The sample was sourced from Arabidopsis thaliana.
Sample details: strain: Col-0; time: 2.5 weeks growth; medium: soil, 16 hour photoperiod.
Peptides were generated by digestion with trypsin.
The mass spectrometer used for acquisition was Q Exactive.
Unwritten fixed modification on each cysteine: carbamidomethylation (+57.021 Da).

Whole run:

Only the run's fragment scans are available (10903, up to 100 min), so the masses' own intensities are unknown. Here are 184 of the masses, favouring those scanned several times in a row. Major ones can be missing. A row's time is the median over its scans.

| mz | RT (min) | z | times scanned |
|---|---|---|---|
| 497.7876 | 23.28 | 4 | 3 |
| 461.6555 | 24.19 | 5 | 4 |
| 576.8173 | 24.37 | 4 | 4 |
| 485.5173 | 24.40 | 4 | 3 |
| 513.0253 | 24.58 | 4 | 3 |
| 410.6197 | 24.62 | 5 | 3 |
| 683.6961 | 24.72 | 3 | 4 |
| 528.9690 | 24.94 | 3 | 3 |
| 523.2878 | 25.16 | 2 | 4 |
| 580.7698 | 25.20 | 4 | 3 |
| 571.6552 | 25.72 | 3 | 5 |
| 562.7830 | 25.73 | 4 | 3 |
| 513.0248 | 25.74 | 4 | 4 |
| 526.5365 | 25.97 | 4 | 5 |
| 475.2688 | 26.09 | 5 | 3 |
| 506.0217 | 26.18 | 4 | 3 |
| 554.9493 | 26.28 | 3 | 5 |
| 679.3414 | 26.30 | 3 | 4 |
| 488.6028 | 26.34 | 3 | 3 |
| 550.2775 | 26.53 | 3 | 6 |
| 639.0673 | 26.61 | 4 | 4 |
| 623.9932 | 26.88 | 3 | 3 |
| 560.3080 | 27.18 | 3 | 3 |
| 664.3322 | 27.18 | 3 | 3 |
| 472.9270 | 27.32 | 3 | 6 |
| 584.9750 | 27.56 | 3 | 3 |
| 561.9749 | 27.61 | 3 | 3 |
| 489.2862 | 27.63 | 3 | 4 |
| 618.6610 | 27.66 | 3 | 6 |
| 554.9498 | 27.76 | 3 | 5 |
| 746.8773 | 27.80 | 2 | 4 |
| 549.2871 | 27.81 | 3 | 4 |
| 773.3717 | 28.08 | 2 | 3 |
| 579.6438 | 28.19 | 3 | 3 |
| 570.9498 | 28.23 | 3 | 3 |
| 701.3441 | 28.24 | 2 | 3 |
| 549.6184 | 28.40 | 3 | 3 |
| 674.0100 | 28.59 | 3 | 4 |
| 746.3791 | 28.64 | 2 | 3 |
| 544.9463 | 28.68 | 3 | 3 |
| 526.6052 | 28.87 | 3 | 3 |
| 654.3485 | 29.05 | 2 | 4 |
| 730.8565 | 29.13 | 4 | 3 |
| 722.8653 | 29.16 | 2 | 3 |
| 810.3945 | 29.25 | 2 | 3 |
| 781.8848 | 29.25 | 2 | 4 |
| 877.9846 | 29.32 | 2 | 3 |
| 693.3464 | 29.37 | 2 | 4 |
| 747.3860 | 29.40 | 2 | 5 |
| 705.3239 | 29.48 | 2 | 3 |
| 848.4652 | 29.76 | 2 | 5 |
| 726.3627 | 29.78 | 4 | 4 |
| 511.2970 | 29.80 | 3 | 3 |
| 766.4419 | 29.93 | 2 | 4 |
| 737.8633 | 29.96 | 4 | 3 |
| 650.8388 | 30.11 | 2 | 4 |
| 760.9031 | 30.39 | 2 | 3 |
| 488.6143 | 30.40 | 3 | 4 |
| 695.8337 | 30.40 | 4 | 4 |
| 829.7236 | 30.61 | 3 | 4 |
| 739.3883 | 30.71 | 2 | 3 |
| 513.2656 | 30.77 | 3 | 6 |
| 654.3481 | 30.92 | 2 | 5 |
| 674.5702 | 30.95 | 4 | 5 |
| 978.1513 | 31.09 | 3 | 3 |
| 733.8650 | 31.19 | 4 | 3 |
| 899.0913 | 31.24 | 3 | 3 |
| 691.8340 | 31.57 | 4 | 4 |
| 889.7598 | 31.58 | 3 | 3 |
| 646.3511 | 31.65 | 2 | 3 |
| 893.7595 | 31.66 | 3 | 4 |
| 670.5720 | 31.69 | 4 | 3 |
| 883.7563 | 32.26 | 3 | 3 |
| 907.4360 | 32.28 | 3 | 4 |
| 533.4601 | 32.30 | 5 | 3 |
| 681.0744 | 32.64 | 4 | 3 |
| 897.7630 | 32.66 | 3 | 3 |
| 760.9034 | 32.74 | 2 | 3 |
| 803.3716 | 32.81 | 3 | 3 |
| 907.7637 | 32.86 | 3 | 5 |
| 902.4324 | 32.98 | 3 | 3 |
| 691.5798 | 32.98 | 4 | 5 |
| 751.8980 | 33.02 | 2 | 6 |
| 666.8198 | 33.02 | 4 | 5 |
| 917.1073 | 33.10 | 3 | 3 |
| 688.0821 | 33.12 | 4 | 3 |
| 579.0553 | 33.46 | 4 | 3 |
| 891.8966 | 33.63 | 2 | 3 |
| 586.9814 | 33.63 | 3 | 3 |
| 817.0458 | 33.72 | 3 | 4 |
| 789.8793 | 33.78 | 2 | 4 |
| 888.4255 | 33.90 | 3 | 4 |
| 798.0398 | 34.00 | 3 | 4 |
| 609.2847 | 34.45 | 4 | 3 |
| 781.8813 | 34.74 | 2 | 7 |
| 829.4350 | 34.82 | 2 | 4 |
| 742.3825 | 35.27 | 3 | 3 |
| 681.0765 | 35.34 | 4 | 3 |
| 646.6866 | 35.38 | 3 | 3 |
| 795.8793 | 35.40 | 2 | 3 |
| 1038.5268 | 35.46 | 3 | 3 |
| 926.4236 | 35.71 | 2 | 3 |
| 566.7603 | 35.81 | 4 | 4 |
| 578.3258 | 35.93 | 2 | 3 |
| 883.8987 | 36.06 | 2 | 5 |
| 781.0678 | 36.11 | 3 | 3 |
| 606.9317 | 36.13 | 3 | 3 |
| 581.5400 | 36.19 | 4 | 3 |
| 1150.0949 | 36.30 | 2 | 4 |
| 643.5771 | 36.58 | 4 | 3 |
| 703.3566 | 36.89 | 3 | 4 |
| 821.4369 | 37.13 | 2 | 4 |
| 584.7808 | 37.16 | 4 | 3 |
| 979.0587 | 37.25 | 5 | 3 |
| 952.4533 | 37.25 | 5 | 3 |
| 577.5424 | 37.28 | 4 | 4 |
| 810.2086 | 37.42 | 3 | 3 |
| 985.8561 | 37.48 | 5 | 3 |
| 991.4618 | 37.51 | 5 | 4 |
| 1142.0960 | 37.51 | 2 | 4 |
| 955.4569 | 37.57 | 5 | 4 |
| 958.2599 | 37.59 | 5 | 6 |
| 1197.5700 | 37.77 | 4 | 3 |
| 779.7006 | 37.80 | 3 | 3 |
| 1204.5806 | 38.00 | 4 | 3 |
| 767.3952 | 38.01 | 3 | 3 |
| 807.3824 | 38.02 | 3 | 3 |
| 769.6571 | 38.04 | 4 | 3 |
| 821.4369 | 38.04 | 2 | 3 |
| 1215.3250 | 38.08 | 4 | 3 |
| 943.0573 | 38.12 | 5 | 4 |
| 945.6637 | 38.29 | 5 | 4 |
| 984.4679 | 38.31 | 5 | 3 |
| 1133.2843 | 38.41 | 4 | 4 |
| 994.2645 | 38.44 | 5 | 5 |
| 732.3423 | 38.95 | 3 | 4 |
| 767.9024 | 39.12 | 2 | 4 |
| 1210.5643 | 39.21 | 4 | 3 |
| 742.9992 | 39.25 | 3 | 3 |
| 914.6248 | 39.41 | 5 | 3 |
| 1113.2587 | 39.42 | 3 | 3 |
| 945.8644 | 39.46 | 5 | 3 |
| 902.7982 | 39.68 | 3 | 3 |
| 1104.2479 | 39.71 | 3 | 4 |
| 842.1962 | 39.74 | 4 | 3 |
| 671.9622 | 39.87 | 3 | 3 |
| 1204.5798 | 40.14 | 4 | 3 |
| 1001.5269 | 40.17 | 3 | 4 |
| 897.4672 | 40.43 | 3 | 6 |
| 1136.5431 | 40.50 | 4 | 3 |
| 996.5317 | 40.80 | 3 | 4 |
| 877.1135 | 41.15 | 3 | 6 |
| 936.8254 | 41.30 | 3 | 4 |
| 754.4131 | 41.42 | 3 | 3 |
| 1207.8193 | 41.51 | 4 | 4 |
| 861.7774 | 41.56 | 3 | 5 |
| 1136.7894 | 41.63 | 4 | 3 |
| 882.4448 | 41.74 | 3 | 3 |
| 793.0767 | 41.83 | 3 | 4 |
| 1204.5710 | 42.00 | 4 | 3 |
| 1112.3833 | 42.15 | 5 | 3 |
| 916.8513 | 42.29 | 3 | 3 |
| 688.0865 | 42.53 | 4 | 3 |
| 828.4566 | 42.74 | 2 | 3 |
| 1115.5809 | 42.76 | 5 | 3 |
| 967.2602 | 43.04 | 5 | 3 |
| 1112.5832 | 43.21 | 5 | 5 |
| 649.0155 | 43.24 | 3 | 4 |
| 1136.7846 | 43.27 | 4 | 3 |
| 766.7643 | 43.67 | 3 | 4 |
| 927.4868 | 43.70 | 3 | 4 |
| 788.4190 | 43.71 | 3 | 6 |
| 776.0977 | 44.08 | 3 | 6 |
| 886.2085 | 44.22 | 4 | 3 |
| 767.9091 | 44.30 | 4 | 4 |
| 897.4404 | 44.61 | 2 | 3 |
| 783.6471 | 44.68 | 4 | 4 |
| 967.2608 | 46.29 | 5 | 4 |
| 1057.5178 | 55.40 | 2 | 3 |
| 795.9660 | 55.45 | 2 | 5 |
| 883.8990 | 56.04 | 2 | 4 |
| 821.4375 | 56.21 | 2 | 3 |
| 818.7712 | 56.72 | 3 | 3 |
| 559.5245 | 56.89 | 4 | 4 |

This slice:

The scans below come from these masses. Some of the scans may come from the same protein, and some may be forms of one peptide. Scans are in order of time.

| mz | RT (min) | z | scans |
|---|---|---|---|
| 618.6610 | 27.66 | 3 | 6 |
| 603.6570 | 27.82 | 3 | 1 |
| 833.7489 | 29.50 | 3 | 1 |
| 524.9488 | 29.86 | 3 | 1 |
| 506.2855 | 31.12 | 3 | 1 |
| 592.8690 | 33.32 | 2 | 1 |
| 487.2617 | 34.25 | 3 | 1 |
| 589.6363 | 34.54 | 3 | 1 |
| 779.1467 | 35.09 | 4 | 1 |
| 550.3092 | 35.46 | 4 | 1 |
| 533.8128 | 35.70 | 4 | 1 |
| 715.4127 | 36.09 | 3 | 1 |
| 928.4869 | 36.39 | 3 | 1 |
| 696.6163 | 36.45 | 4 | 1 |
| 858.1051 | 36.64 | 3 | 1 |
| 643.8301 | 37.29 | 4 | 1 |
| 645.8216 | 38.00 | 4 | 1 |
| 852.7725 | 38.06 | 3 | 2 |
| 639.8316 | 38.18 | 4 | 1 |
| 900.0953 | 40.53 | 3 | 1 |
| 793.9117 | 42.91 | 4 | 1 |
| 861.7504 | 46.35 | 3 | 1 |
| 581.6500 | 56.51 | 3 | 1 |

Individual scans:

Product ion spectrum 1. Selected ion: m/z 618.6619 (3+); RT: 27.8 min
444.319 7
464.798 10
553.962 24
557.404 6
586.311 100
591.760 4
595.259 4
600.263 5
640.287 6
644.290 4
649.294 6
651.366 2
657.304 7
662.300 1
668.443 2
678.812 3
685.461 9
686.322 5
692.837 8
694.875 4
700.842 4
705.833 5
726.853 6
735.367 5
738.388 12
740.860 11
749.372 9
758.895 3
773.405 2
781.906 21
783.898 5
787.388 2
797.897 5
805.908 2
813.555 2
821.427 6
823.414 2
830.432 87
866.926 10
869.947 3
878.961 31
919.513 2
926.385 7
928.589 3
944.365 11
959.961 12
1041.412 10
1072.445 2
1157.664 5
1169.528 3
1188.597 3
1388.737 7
Fragment ions:
444.319	y4+
464.798	y8++
553.962	y17+++
557.404	y5+
586.311	y18+++
640.287	b14-H2O++
649.294	b14++
651.366	y13++
668.443	y6-NH3+
685.461	y6+
694.875	y14++
705.833	b15++
738.388	y15++
773.405	y16-NH3++
781.906	y16++
797.897	b17++
813.555	y7+
821.427	y17-H2O++
830.432	y17++
869.947	y18-H2O++
878.961	y18++
926.385	b11+
928.589	y8+
1041.412	b12+
1157.664	y11+
1169.528	b13+
1388.737	y14+
Putative peptide: PPPSSSGSGGDDKQIALLK - 0.99
From: Plastid-lipid-associated protein 6, chloroplastic (PAP6, Q9LW57)

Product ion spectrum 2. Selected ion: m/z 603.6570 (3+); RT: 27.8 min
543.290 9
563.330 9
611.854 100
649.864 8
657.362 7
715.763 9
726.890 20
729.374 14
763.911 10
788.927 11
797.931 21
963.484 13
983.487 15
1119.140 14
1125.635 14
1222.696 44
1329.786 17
Fragment ions:
563.330	y9++
611.854	y10++
726.890	y12++
788.927	y14-H2O++
797.931	y14++
1125.635	y9+
1222.696	y10+
Putative peptide: DVAATEPPMHLHHLLK - 0.90
From: Protein IN CHLOROPLAST ATPASE BIOGENESIS, chloroplastic (PAB, Q94JY0)

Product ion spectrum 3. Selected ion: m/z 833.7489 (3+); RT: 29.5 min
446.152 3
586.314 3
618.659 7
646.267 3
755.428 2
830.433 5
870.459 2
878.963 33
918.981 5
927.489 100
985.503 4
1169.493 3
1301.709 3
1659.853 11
Fragment ions:
646.267	b7+
830.433	y17++
870.459	y18-NH3++
878.963	y18++
918.981	y19-NH3++
927.489	y19++
1301.709	y13+
1659.853	y17+
Putative peptide: SIGGESDPPPSSSGSGGDDKQIALLK - 0.60
From: Plastid-lipid-associated protein 6, chloroplastic (PAP6, Q9LW57), if the peptide is right

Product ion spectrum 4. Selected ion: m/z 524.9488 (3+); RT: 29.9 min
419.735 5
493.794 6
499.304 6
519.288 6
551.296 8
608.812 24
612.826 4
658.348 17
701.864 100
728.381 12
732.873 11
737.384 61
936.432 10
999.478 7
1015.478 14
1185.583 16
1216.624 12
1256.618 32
Fragment ions:
493.794	y9++
551.296	y10++
608.812	y11++
658.348	y12++
701.864	y13++
728.381	y14-H2O++
737.384	y14++
1185.583	b11+
1216.624	y11+
Putative peptide: VASVDDLERAEVAAK - 0.99
From: Plastid-lipid-associated protein 6, chloroplastic (PAP6, Q9LW57)

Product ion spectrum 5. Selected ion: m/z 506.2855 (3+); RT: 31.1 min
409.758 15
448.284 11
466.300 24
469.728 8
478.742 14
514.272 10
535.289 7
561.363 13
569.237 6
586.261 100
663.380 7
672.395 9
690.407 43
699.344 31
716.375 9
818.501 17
Fragment ions:
409.758	y7++
448.284	y4+
466.300	y8++
478.742	b8++
535.289	b9++
561.363	y5+
569.237	b5-NH3+
586.261	b5+
672.395	y6-H2O+
690.407	y6+
699.344	b6+
818.501	y7+
Putative peptide: NAREDIKELLSTK - 0.90
From: L-ascorbate peroxidase S, chloroplastic/mitochondrial (APXS, Q42592)

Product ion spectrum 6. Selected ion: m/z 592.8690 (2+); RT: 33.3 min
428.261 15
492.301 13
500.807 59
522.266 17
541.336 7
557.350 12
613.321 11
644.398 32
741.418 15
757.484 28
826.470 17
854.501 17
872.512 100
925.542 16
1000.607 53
Fragment ions:
500.807	y9++
541.336	b5+
557.350	y10++
644.398	y6+
757.484	y7+
826.470	b8+
854.501	y8-H2O+
872.512	y8+
925.542	b9+
1000.607	y9+
Putative peptide: ALKDLGLDVIK - 0.99
From: ACT domain-containing protein ACR12 (ACR12, Q9LZ23)

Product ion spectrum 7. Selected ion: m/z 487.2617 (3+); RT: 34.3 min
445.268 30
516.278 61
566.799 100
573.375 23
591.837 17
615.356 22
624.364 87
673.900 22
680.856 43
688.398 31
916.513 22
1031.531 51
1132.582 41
Fragment ions:
516.278	y9++
566.799	y10++
573.375	y5+
680.856	y12++
688.398	y6+
916.513	y8+
1031.531	y9+
1132.582	y10+
Putative peptide: VDLTDDLDKLQGK - 0.99
From: Plastid-lipid-associated protein 6, chloroplastic (PAP6, Q9LW57)

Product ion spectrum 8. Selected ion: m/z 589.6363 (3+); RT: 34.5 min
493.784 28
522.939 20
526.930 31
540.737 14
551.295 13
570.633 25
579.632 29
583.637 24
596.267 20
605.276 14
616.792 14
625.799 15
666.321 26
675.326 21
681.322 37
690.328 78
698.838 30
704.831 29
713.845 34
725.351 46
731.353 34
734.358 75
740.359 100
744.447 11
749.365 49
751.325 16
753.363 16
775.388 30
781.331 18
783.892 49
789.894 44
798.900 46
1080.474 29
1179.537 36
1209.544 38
Relative to scan 4, the neutral mass is about 194.06 Da heavier. Shared peaks include that scan's y9++ and y10++. Moved by the same mass, divided by the ion's charge: scan 4's y13++ to 798.900 (y15++ here).
Fragment ions:
493.784	y9++
551.295	y10++
570.633	y16+++
583.637	prec-H2O+++
616.792	b12-H2O++
625.799	b12++
681.322	b13-H2O++
690.328	b13++
704.831	y13-H2O++
713.845	y13++
731.353	b14-NH3++
740.359	y14-H2O++
744.447	y7+
749.365	y14++
775.388	b15++
781.331	b8+
789.894	y15-H2O++
798.900	y15++
1179.537	b11+
Putative peptide: GLVASVDDLERAEVAAK plus an aluminium ion in place of three protons (+23.958 Da), site not determined - 0.90
From: Plastid-lipid-associated protein 6, chloroplastic (PAP6, Q9LW57)

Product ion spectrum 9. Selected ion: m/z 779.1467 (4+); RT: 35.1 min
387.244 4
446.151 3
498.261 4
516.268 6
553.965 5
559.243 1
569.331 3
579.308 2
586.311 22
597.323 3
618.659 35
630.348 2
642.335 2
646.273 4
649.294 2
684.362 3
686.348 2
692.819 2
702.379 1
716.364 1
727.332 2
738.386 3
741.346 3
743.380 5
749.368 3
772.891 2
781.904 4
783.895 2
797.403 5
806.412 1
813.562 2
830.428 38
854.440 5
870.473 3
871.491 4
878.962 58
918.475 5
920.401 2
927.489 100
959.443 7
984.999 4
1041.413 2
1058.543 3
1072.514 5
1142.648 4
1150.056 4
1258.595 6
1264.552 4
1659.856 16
Relative to scan 1, this peptide measures about 1259.59 Da heavier. Recurring here: that scan's y7+, y15++, y16++, y17++, y17+++, y18++ and y18+++.
Fragment ions:
498.261	b5-H2O+
516.268	b5+
553.965	y17+++
586.311	y18+++
597.323	b6-H2O+
618.659	y19+++
684.362	b7-H2O+
702.379	b7+
738.386	y15++
772.891	y16-H2O++
781.904	y16++
813.562	y7+
830.428	y17++
878.962	y18++
918.475	y19-H2O++
927.489	y19++
984.999	y20++
1058.543	b11+
1150.056	y24++
1659.856	y17+
Putative peptide: SSLVEVSIGGESDPPPSSSGSGGDDKQIALLK - 0.90
From: Plastid-lipid-associated protein 6, chloroplastic (PAP6, Q9LW57)

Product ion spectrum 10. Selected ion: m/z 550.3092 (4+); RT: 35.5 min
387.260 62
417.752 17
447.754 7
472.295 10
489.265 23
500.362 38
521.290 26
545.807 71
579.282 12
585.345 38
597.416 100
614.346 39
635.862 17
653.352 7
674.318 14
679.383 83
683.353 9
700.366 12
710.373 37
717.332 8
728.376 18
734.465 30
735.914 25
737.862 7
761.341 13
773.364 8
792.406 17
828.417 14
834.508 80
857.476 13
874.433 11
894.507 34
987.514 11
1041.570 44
Fragment ions:
447.754	y7++
500.362	y4+
521.290	y8++
545.807	prec-H2O++++
585.345	y9++
597.416	y5+
614.346	y15+++
635.862	y10++
679.383	y11++
710.373	b6-H2O+
728.376	b6+
734.465	y6+
735.914	y12++
792.406	b13-H2O++
894.507	y7+
1041.570	y8+
Putative peptide: EDIKELLSTKFCHPILVR - 0.99
From: L-ascorbate peroxidase S, chloroplastic/mitochondrial (APXS, Q42592)

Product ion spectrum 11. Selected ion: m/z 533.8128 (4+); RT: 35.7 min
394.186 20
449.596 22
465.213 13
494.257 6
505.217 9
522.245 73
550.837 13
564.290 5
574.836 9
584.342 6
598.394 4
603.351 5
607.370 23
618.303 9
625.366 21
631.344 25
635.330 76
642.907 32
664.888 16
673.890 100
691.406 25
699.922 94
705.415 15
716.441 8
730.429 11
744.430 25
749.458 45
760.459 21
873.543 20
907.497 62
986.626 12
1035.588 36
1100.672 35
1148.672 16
Fragment ions:
394.186	b4+
505.217	b6-NH3+
522.245	b6+
550.837	y9++
618.303	b7-NH3+
635.330	b7+
642.907	y11++
691.406	y12-NH3++
699.922	y12++
749.458	y13++
760.459	y6+
873.543	y7+
986.626	y8+
1100.672	y9+
Putative peptide: HAANAGLVNALNLIKDIKEK - 0.99
From: L-ascorbate peroxidase S, chloroplastic/mitochondrial (APXS, Q42592)
Looks chimeric with: AAIPTIKYLIENGAK, 3+, precursor 534.65. Ions: y6+ 631.344, y7+ 744.430, y8+ 907.497, y9+ 1035.588, y10+ 1148.672

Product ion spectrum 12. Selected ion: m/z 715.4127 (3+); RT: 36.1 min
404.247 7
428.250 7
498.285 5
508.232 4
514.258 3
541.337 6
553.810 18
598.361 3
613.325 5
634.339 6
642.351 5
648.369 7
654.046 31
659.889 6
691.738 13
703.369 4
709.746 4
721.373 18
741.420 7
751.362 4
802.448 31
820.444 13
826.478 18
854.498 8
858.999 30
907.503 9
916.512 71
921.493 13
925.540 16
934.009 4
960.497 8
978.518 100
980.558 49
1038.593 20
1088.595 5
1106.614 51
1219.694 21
Relative to scan 6, the neutral mass is about 959.49 Da heavier. The peaks in common include scan 6's b5+, b8+ and b9+. Shifted by that mass, divided by the ion's charge: that scan's y9++ to 980.558 (y19++ here).
Fragment ions:
404.247	y4+
428.250	b4+
541.337	b5+
553.810	y11++
598.361	b6+
634.339	y6+
659.889	y13++
691.738	y20+++
703.369	y7-H2O+
709.746	prec-NH3+++
721.373	y7+
802.448	y16++
820.444	y8+
826.478	b8+
858.999	y17++
907.503	y18-H2O++
916.512	y18++
921.493	y9+
925.540	b9+
934.009	b19-H2O++
960.497	y10-H2O+
978.518	y10+
980.558	y19++
1088.595	y11-H2O+
1106.614	y11+
1219.694	y12+
Putative peptide: ALKDLGLDVIKGTVSTEGSIK - 0.99
From: ACT domain-containing protein ACR12 (ACR12, Q9LZ23)

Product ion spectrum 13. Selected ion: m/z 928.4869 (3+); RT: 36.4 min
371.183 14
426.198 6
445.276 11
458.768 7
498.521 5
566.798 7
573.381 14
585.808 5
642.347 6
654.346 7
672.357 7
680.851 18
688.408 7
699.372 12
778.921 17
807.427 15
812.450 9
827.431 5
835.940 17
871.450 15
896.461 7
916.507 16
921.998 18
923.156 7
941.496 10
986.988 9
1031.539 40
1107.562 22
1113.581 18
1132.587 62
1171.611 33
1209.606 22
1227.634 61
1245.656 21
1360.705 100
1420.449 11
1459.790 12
Relative to scan 7, this peptide measures about 1323.68 Da heavier. Shared peaks include scan 7's y5+, y6+, y8+, y9+, y10+, y10++ and y12++.
Fragment ions:
445.276	y4+
458.768	y8++
566.798	y10++
573.381	y5+
585.808	b12++
680.851	y12++
688.408	y6+
699.372	b7+
778.921	y14++
807.427	y15++
812.450	b8+
827.431	y16-NH3++
835.940	y16++
871.450	y17++
916.507	y8+
941.496	b9+
1031.539	y9+
1107.562	y21++
1113.581	b11+
1132.587	y10+
1171.611	y22++
1209.606	b13-H2O+
1227.634	b13+
1245.656	y11+
1360.705	y12+
1459.790	y13+
Putative peptide: AEVAAKELETAGGPVDLTDDLDKLQGK - 0.99
From: Plastid-lipid-associated protein 6, chloroplastic (PAP6, Q9LW57)

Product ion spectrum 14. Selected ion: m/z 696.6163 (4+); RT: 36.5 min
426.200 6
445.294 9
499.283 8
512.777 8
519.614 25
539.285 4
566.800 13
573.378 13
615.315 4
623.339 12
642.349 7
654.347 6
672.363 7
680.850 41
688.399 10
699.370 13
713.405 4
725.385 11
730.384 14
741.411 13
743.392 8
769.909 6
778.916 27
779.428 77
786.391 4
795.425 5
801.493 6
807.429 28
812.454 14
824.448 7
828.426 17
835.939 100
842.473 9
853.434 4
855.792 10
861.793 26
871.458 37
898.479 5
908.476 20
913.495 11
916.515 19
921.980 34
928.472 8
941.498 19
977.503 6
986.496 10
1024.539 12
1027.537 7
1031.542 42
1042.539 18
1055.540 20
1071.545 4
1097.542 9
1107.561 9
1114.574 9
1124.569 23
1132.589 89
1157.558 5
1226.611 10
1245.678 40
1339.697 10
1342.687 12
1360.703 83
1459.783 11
The same neutral mass as scan 13, at another charge and at about the same time. Recurring here: that scan's y12+, y12++, y13+, y14++, y15++, y16++, y17++ and y21++.
Fragment ions:
512.777	b10-H2O++
519.614	y14+++
566.800	y10++
573.378	y5+
623.339	y11++
680.850	y12++
688.399	y6+
699.370	b7+
730.384	y13++
769.909	y14-H2O++
778.916	y14++
795.425	b8-NH3+
801.493	y7+
807.429	y15++
812.454	b8+
835.939	y16++
861.793	y25+++
871.458	y17++
916.515	y8+
921.980	y18++
941.498	b9+
977.503	y19-H2O++
986.496	y19++
1024.539	b10-H2O+
1031.542	y9+
1042.539	b10+
1097.542	b22-NH3++
1107.561	y21++
1114.574	y10-H2O+
1132.589	y10+
1245.678	y11+
1342.687	y12-H2O+
1360.703	y12+
1459.783	y13+
Putative peptide: AEVAAKELETAGGPVDLTDDLDKLQGK - 0.99
From: Plastid-lipid-associated protein 6, chloroplastic (PAP6, Q9LW57)

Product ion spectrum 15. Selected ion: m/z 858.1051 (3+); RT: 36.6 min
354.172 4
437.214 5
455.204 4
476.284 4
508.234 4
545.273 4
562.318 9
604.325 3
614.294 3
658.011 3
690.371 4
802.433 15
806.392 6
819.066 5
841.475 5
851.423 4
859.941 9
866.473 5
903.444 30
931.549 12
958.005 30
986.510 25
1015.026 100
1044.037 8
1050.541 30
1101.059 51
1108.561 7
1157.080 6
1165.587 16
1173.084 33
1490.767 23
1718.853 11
Fragment ions:
354.172	b3-H2O+
562.318	y4+
690.371	y5+
802.433	y13++
851.423	y14-NH3++
859.941	y14++
931.549	y7+
958.005	y16++
986.510	y17++
1015.026	y18++
1050.541	y19++
1101.059	y20++
1157.080	y21-NH3++
1165.587	y21++
1490.767	y12+
1718.853	y14+
Putative peptide: ELETAGGPVDLTDDLDKLQGKW(+15.99)R - 0.70
From: Plastid-lipid-associated protein 6, chloroplastic (PAP6, Q9LW57), if the peptide is right

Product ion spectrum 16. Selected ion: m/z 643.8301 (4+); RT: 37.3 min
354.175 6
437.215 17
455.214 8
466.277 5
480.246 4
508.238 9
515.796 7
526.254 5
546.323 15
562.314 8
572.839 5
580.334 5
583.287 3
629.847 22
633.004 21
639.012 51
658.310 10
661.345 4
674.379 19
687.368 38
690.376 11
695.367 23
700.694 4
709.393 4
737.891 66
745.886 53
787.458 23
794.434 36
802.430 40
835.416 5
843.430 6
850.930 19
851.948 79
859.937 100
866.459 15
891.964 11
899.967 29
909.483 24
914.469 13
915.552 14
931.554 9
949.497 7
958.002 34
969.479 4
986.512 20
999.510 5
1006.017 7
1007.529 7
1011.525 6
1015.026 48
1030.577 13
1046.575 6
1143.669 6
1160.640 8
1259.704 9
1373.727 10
Fragment ions:
354.175	b3-H2O+
455.214	b4-H2O+
515.796	y8++
526.254	b5-H2O+
546.323	y4+
629.847	y10++
639.012	y16+++
658.310	b7+
674.379	y5+
687.368	y11++
700.694	y19+++
737.891	y12++
787.458	y6+
794.434	y13++
843.430	y14-NH3++
851.948	y14++
915.552	y7+
949.497	y16-NH3++
958.002	y16++
986.512	y17++
1006.017	y18-H2O++
1015.026	y18++
1030.577	y8+
1143.669	y9+
1373.727	y11+
Putative peptide: ELETAGGP(+15.99)VDLTDDLDKLQGKWR - 0.55
From: Plastid-lipid-associated protein 6, chloroplastic (PAP6, Q9LW57), if the peptide is right

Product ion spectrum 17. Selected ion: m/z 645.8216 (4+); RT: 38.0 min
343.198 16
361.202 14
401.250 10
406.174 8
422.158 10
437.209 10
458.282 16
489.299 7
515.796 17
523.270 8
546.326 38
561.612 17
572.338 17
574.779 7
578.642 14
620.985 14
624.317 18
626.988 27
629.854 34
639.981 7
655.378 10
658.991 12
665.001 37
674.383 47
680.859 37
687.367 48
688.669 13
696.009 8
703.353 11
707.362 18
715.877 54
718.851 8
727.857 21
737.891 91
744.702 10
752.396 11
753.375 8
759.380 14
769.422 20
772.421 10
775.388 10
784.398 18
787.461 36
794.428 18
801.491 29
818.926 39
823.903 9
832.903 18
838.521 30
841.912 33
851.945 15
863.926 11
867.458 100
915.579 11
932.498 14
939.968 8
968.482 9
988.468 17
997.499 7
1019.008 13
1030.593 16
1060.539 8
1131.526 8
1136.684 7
Fragment ions:
361.202	y2+
458.282	y7++
489.299	y3+
515.796	y8++
572.338	y9++
629.854	y10++
674.383	y5+
687.367	y11++
703.353	y19+++
737.891	y12++
787.461	y6+
794.428	y13++
863.926	y14++
1019.008	y18++
1030.593	y8+
Putative peptide: ELETAGGPVDLTDDLDKLQGKWR, carrying an aluminium ion in place of three protons (+23.958 Da) at an undetermined site - 0.90
From: Plastid-lipid-associated protein 6, chloroplastic (PAP6, Q9LW57)

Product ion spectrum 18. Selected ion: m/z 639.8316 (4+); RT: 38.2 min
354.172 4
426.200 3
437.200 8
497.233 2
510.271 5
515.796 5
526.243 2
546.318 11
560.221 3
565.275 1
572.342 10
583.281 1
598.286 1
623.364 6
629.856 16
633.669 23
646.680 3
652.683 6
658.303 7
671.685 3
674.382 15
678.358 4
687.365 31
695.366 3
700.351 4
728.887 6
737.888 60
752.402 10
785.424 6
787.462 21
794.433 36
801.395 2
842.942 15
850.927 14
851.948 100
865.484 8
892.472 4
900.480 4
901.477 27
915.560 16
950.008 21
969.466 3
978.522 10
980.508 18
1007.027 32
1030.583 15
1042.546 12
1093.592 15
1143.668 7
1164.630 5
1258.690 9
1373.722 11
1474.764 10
Against scan 17, the neutral mass is about 23.96 Da lighter. The peaks in common include scan 17's y6+, y8+, y8++, y9++, y10++, y11++, y12++ and y13++. Shifted by that mass, divided by the ion's charge: that scan's y14++ to 851.948, y18++ to 1007.027, y19+++ to 695.366.
Fragment ions:
354.172	b3-H2O+
515.796	y8++
546.318	y4+
572.342	y9++
583.281	b6-H2O+
629.856	y10++
633.669	y16+++
652.683	y17+++
658.303	b7+
671.685	y18+++
674.382	y5+
678.358	y11-H2O++
687.365	y11++
695.366	y19+++
728.887	y12-H2O++
737.888	y12++
785.424	y13-H2O++
787.462	y6+
794.433	y13++
842.942	y14-H2O++
851.948	y14++
892.472	y15-H2O++
901.477	y15++
915.560	y7+
950.008	y16++
969.466	b10+
978.522	y17++
1007.027	y18++
1030.583	y8+
1042.546	y19++
1143.668	y9+
1258.690	y10+
1373.722	y11+
1474.764	y12+
Putative peptide: ELETAGGPVDLTDDLDKLQGKWR - 0.99
From: Plastid-lipid-associated protein 6, chloroplastic (PAP6, Q9LW57)

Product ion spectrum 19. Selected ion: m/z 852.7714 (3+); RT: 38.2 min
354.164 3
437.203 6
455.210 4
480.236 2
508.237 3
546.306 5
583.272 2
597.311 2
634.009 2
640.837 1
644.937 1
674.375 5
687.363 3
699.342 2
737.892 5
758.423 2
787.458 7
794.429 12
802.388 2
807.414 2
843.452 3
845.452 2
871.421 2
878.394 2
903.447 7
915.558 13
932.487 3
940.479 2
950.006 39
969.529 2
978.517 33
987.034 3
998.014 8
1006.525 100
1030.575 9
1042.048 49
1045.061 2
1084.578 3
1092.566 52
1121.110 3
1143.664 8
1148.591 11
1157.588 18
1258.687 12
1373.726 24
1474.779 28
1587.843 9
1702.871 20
Same neutral mass as scan 18, in a different charge state and at about the same time. The peaks in common include that scan's y10+, y11+, y11++, y12+, y12++, y13++, y16++ and y17++.
Fragment ions:
354.164	b3-H2O+
455.210	b4-H2O+
546.306	y4+
583.272	b6-H2O+
674.375	y5+
687.363	y11++
737.892	y12++
787.458	y6+
794.429	y13++
915.558	y7+
950.006	y16++
978.517	y17++
998.014	y18-H2O++
1030.575	y8+
1143.664	y9+
1148.591	y21-H2O++
1157.588	y21++
1258.687	y10+
1373.726	y11+
1474.779	y12+
1587.843	y13+
1702.871	y14+
Putative peptide: ELETAGGPVDLTDDLDKLQGKWR - 0.99
From: Plastid-lipid-associated protein 6, chloroplastic (PAP6, Q9LW57)

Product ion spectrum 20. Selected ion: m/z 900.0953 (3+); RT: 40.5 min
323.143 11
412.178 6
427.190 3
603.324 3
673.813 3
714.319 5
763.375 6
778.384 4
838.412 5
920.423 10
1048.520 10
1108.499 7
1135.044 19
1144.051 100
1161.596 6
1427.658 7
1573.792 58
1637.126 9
Fragment ions:
323.143	b4-H2O+
412.178	b5+
778.384	y12-H2O++
920.423	y7+
1048.520	y8+
1108.499	b12-NH3+
1135.044	y19-H2O++
1144.051	y19++
1161.596	y9+
1573.792	y12+
Putative peptide: EGPGAPGGQSWTPEWLKFDNSYFK - 0.60
From: L-ascorbate peroxidase S, chloroplastic/mitochondrial (APXS, Q42592), if the peptide is right

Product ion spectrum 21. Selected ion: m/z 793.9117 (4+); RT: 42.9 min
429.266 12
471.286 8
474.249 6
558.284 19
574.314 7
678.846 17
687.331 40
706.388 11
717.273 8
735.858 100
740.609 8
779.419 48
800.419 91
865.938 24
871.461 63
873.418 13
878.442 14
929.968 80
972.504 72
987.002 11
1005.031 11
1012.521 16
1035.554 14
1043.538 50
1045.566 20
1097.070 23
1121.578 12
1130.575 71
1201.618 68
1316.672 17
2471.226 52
Fragment ions:
558.284	y6+
687.331	y7+
735.858	b13++
800.419	y8+
865.938	b15++
871.461	y9+
929.968	b16++
972.504	y10+
1043.538	y11+
1121.578	b10+
1130.575	y12+
1201.618	y13+
Putative peptide: DIKEKYSGISYADLFQLASATAIEEAGGPK - 0.90
From: L-ascorbate peroxidase S, chloroplastic/mitochondrial (APXS, Q42592)

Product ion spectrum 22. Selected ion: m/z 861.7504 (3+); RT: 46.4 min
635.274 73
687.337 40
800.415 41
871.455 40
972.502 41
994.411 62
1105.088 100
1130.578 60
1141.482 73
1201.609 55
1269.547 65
Fragment ions:
687.337	y7+
800.415	y8+
871.455	y9+
972.502	y10+
994.411	b9+
1130.578	y12+
1141.482	b10+
1201.609	y13+
1269.547	b11+
Putative peptide: YSGISYADLFQLASATAIEEAGGPK and an aluminium ion in place of three protons (+23.958 Da), position not fixed by the fragments - 0.40
From: L-ascorbate peroxidase S, chloroplastic/mitochondrial (APXS, Q42592), if the peptide is right

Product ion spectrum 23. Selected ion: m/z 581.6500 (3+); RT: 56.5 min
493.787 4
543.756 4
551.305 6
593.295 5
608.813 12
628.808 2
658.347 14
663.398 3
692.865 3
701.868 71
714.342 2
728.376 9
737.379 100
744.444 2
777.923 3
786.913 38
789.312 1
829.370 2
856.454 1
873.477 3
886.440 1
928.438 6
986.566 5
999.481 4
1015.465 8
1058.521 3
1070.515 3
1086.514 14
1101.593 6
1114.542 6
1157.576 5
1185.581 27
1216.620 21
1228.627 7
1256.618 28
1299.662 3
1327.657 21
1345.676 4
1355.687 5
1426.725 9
Compared with scan 8, the neutral mass is about 23.96 Da lighter. Shared peaks include that scan's y7+, y9++ and y10++. Moved by the same mass, divided by the ion's charge: that scan's y13++ to 701.868, y14++ to 737.379, y15++ to 786.913.
Fragment ions:
493.787	y9++
551.305	y10++
608.813	y11++
658.347	y12++
692.865	y13-H2O++
701.868	y13++
728.376	y14-H2O++
737.379	y14++
744.444	y7+
777.923	y15-H2O++
786.913	y15++
856.454	y8-NH3+
873.477	y8+
986.566	y9+
999.481	b10+
1101.593	y10+
1216.620	y11+
1355.687	b13+
Putative peptide: GLVASVDDLERAEVAAK - 0.99
From: Plastid-lipid-associated protein 6, chloroplastic (PAP6, Q9LW57)

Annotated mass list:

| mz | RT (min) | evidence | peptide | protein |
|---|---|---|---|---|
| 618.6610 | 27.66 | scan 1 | PPPSSSGSGGDDKQIALLK | PAP6 |
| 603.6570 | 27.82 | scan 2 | DVAATEPPMHLHHLLK | PAB |
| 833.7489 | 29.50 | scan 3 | SIGGESDPPPSSSGSGGDDKQIALLK (uncertain) | PAP6, if the peptide is right |
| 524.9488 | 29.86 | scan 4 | VASVDDLERAEVAAK | PAP6 |
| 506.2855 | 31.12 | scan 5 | NAREDIKELLSTK | APXS |
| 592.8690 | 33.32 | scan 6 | ALKDLGLDVIK | ACR12 |
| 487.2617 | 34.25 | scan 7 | VDLTDDLDKLQGK | PAP6 |
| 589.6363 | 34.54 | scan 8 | GLVASVDDLERAEVAAK + an aluminium ion in place of three protons (+23.958 Da) (site open) | PAP6 |
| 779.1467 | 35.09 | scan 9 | SSLVEVSIGGESDPPPSSSGSGGDDKQIALLK | PAP6 |
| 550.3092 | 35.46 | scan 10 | EDIKELLSTKFCHPILVR | APXS |
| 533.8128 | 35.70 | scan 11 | HAANAGLVNALNLIKDIKEK | APXS |
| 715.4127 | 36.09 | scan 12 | ALKDLGLDVIKGTVSTEGSIK | ACR12 |
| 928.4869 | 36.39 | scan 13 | AEVAAKELETAGGPVDLTDDLDKLQGK | PAP6 |
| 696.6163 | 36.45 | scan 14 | AEVAAKELETAGGPVDLTDDLDKLQGK | PAP6 |
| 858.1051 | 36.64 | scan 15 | ELETAGGPVDLTDDLDKLQGKW(+15.99)R (uncertain) | PAP6, if the peptide is right |
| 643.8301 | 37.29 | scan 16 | ELETAGGP(+15.99)VDLTDDLDKLQGKWR (uncertain) | PAP6, if the peptide is right |
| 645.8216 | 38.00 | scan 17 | ELETAGGPVDLTDDLDKLQGKWR plus an aluminium ion in place of three protons (+23.958 Da), site not determined | PAP6 |
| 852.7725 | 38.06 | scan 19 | ELETAGGPVDLTDDLDKLQGKWR | PAP6 |
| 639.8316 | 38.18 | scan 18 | ELETAGGPVDLTDDLDKLQGKWR | PAP6 |
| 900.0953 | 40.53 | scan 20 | EGPGAPGGQSWTPEWLKFDNSYFK (uncertain) | APXS, if the peptide is right |
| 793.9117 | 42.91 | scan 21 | DIKEKYSGISYADLFQLASATAIEEAGGPK | APXS |
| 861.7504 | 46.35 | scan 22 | YSGISYADLFQLASATAIEEAGGPK and an aluminium ion in place of three protons (+23.958 Da), position not fixed by the fragments (only a guess) | APXS, if the peptide is right |
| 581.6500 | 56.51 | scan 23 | GLVASVDDLERAEVAAK | PAP6 |

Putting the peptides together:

- Scans 1, 4, 7, 8, 9, 13, 14, 17, 18, 19 and 23: 7 peptides of Plastid-lipid-associated protein 6, chloroplastic (PAP6, Q9LW57). These scans cover residues 57-88 and 101-140 of its 284 residues. Scans 3, 15 and 16 may belong here too.
- Scans 5, 10, 11 and 21: 4 peptides of L-ascorbate peroxidase S, chloroplastic/mitochondrial (APXS, Q42592). These scans cover residues 109-129 and 163-207 of its 372 residues. Scans 20 and 22 may belong here too.
- Scans 6 and 12: 2 peptides of ACT domain-containing protein ACR12 (ACR12, Q9LZ23). These scans cover residues 127-147 of its 301 residues.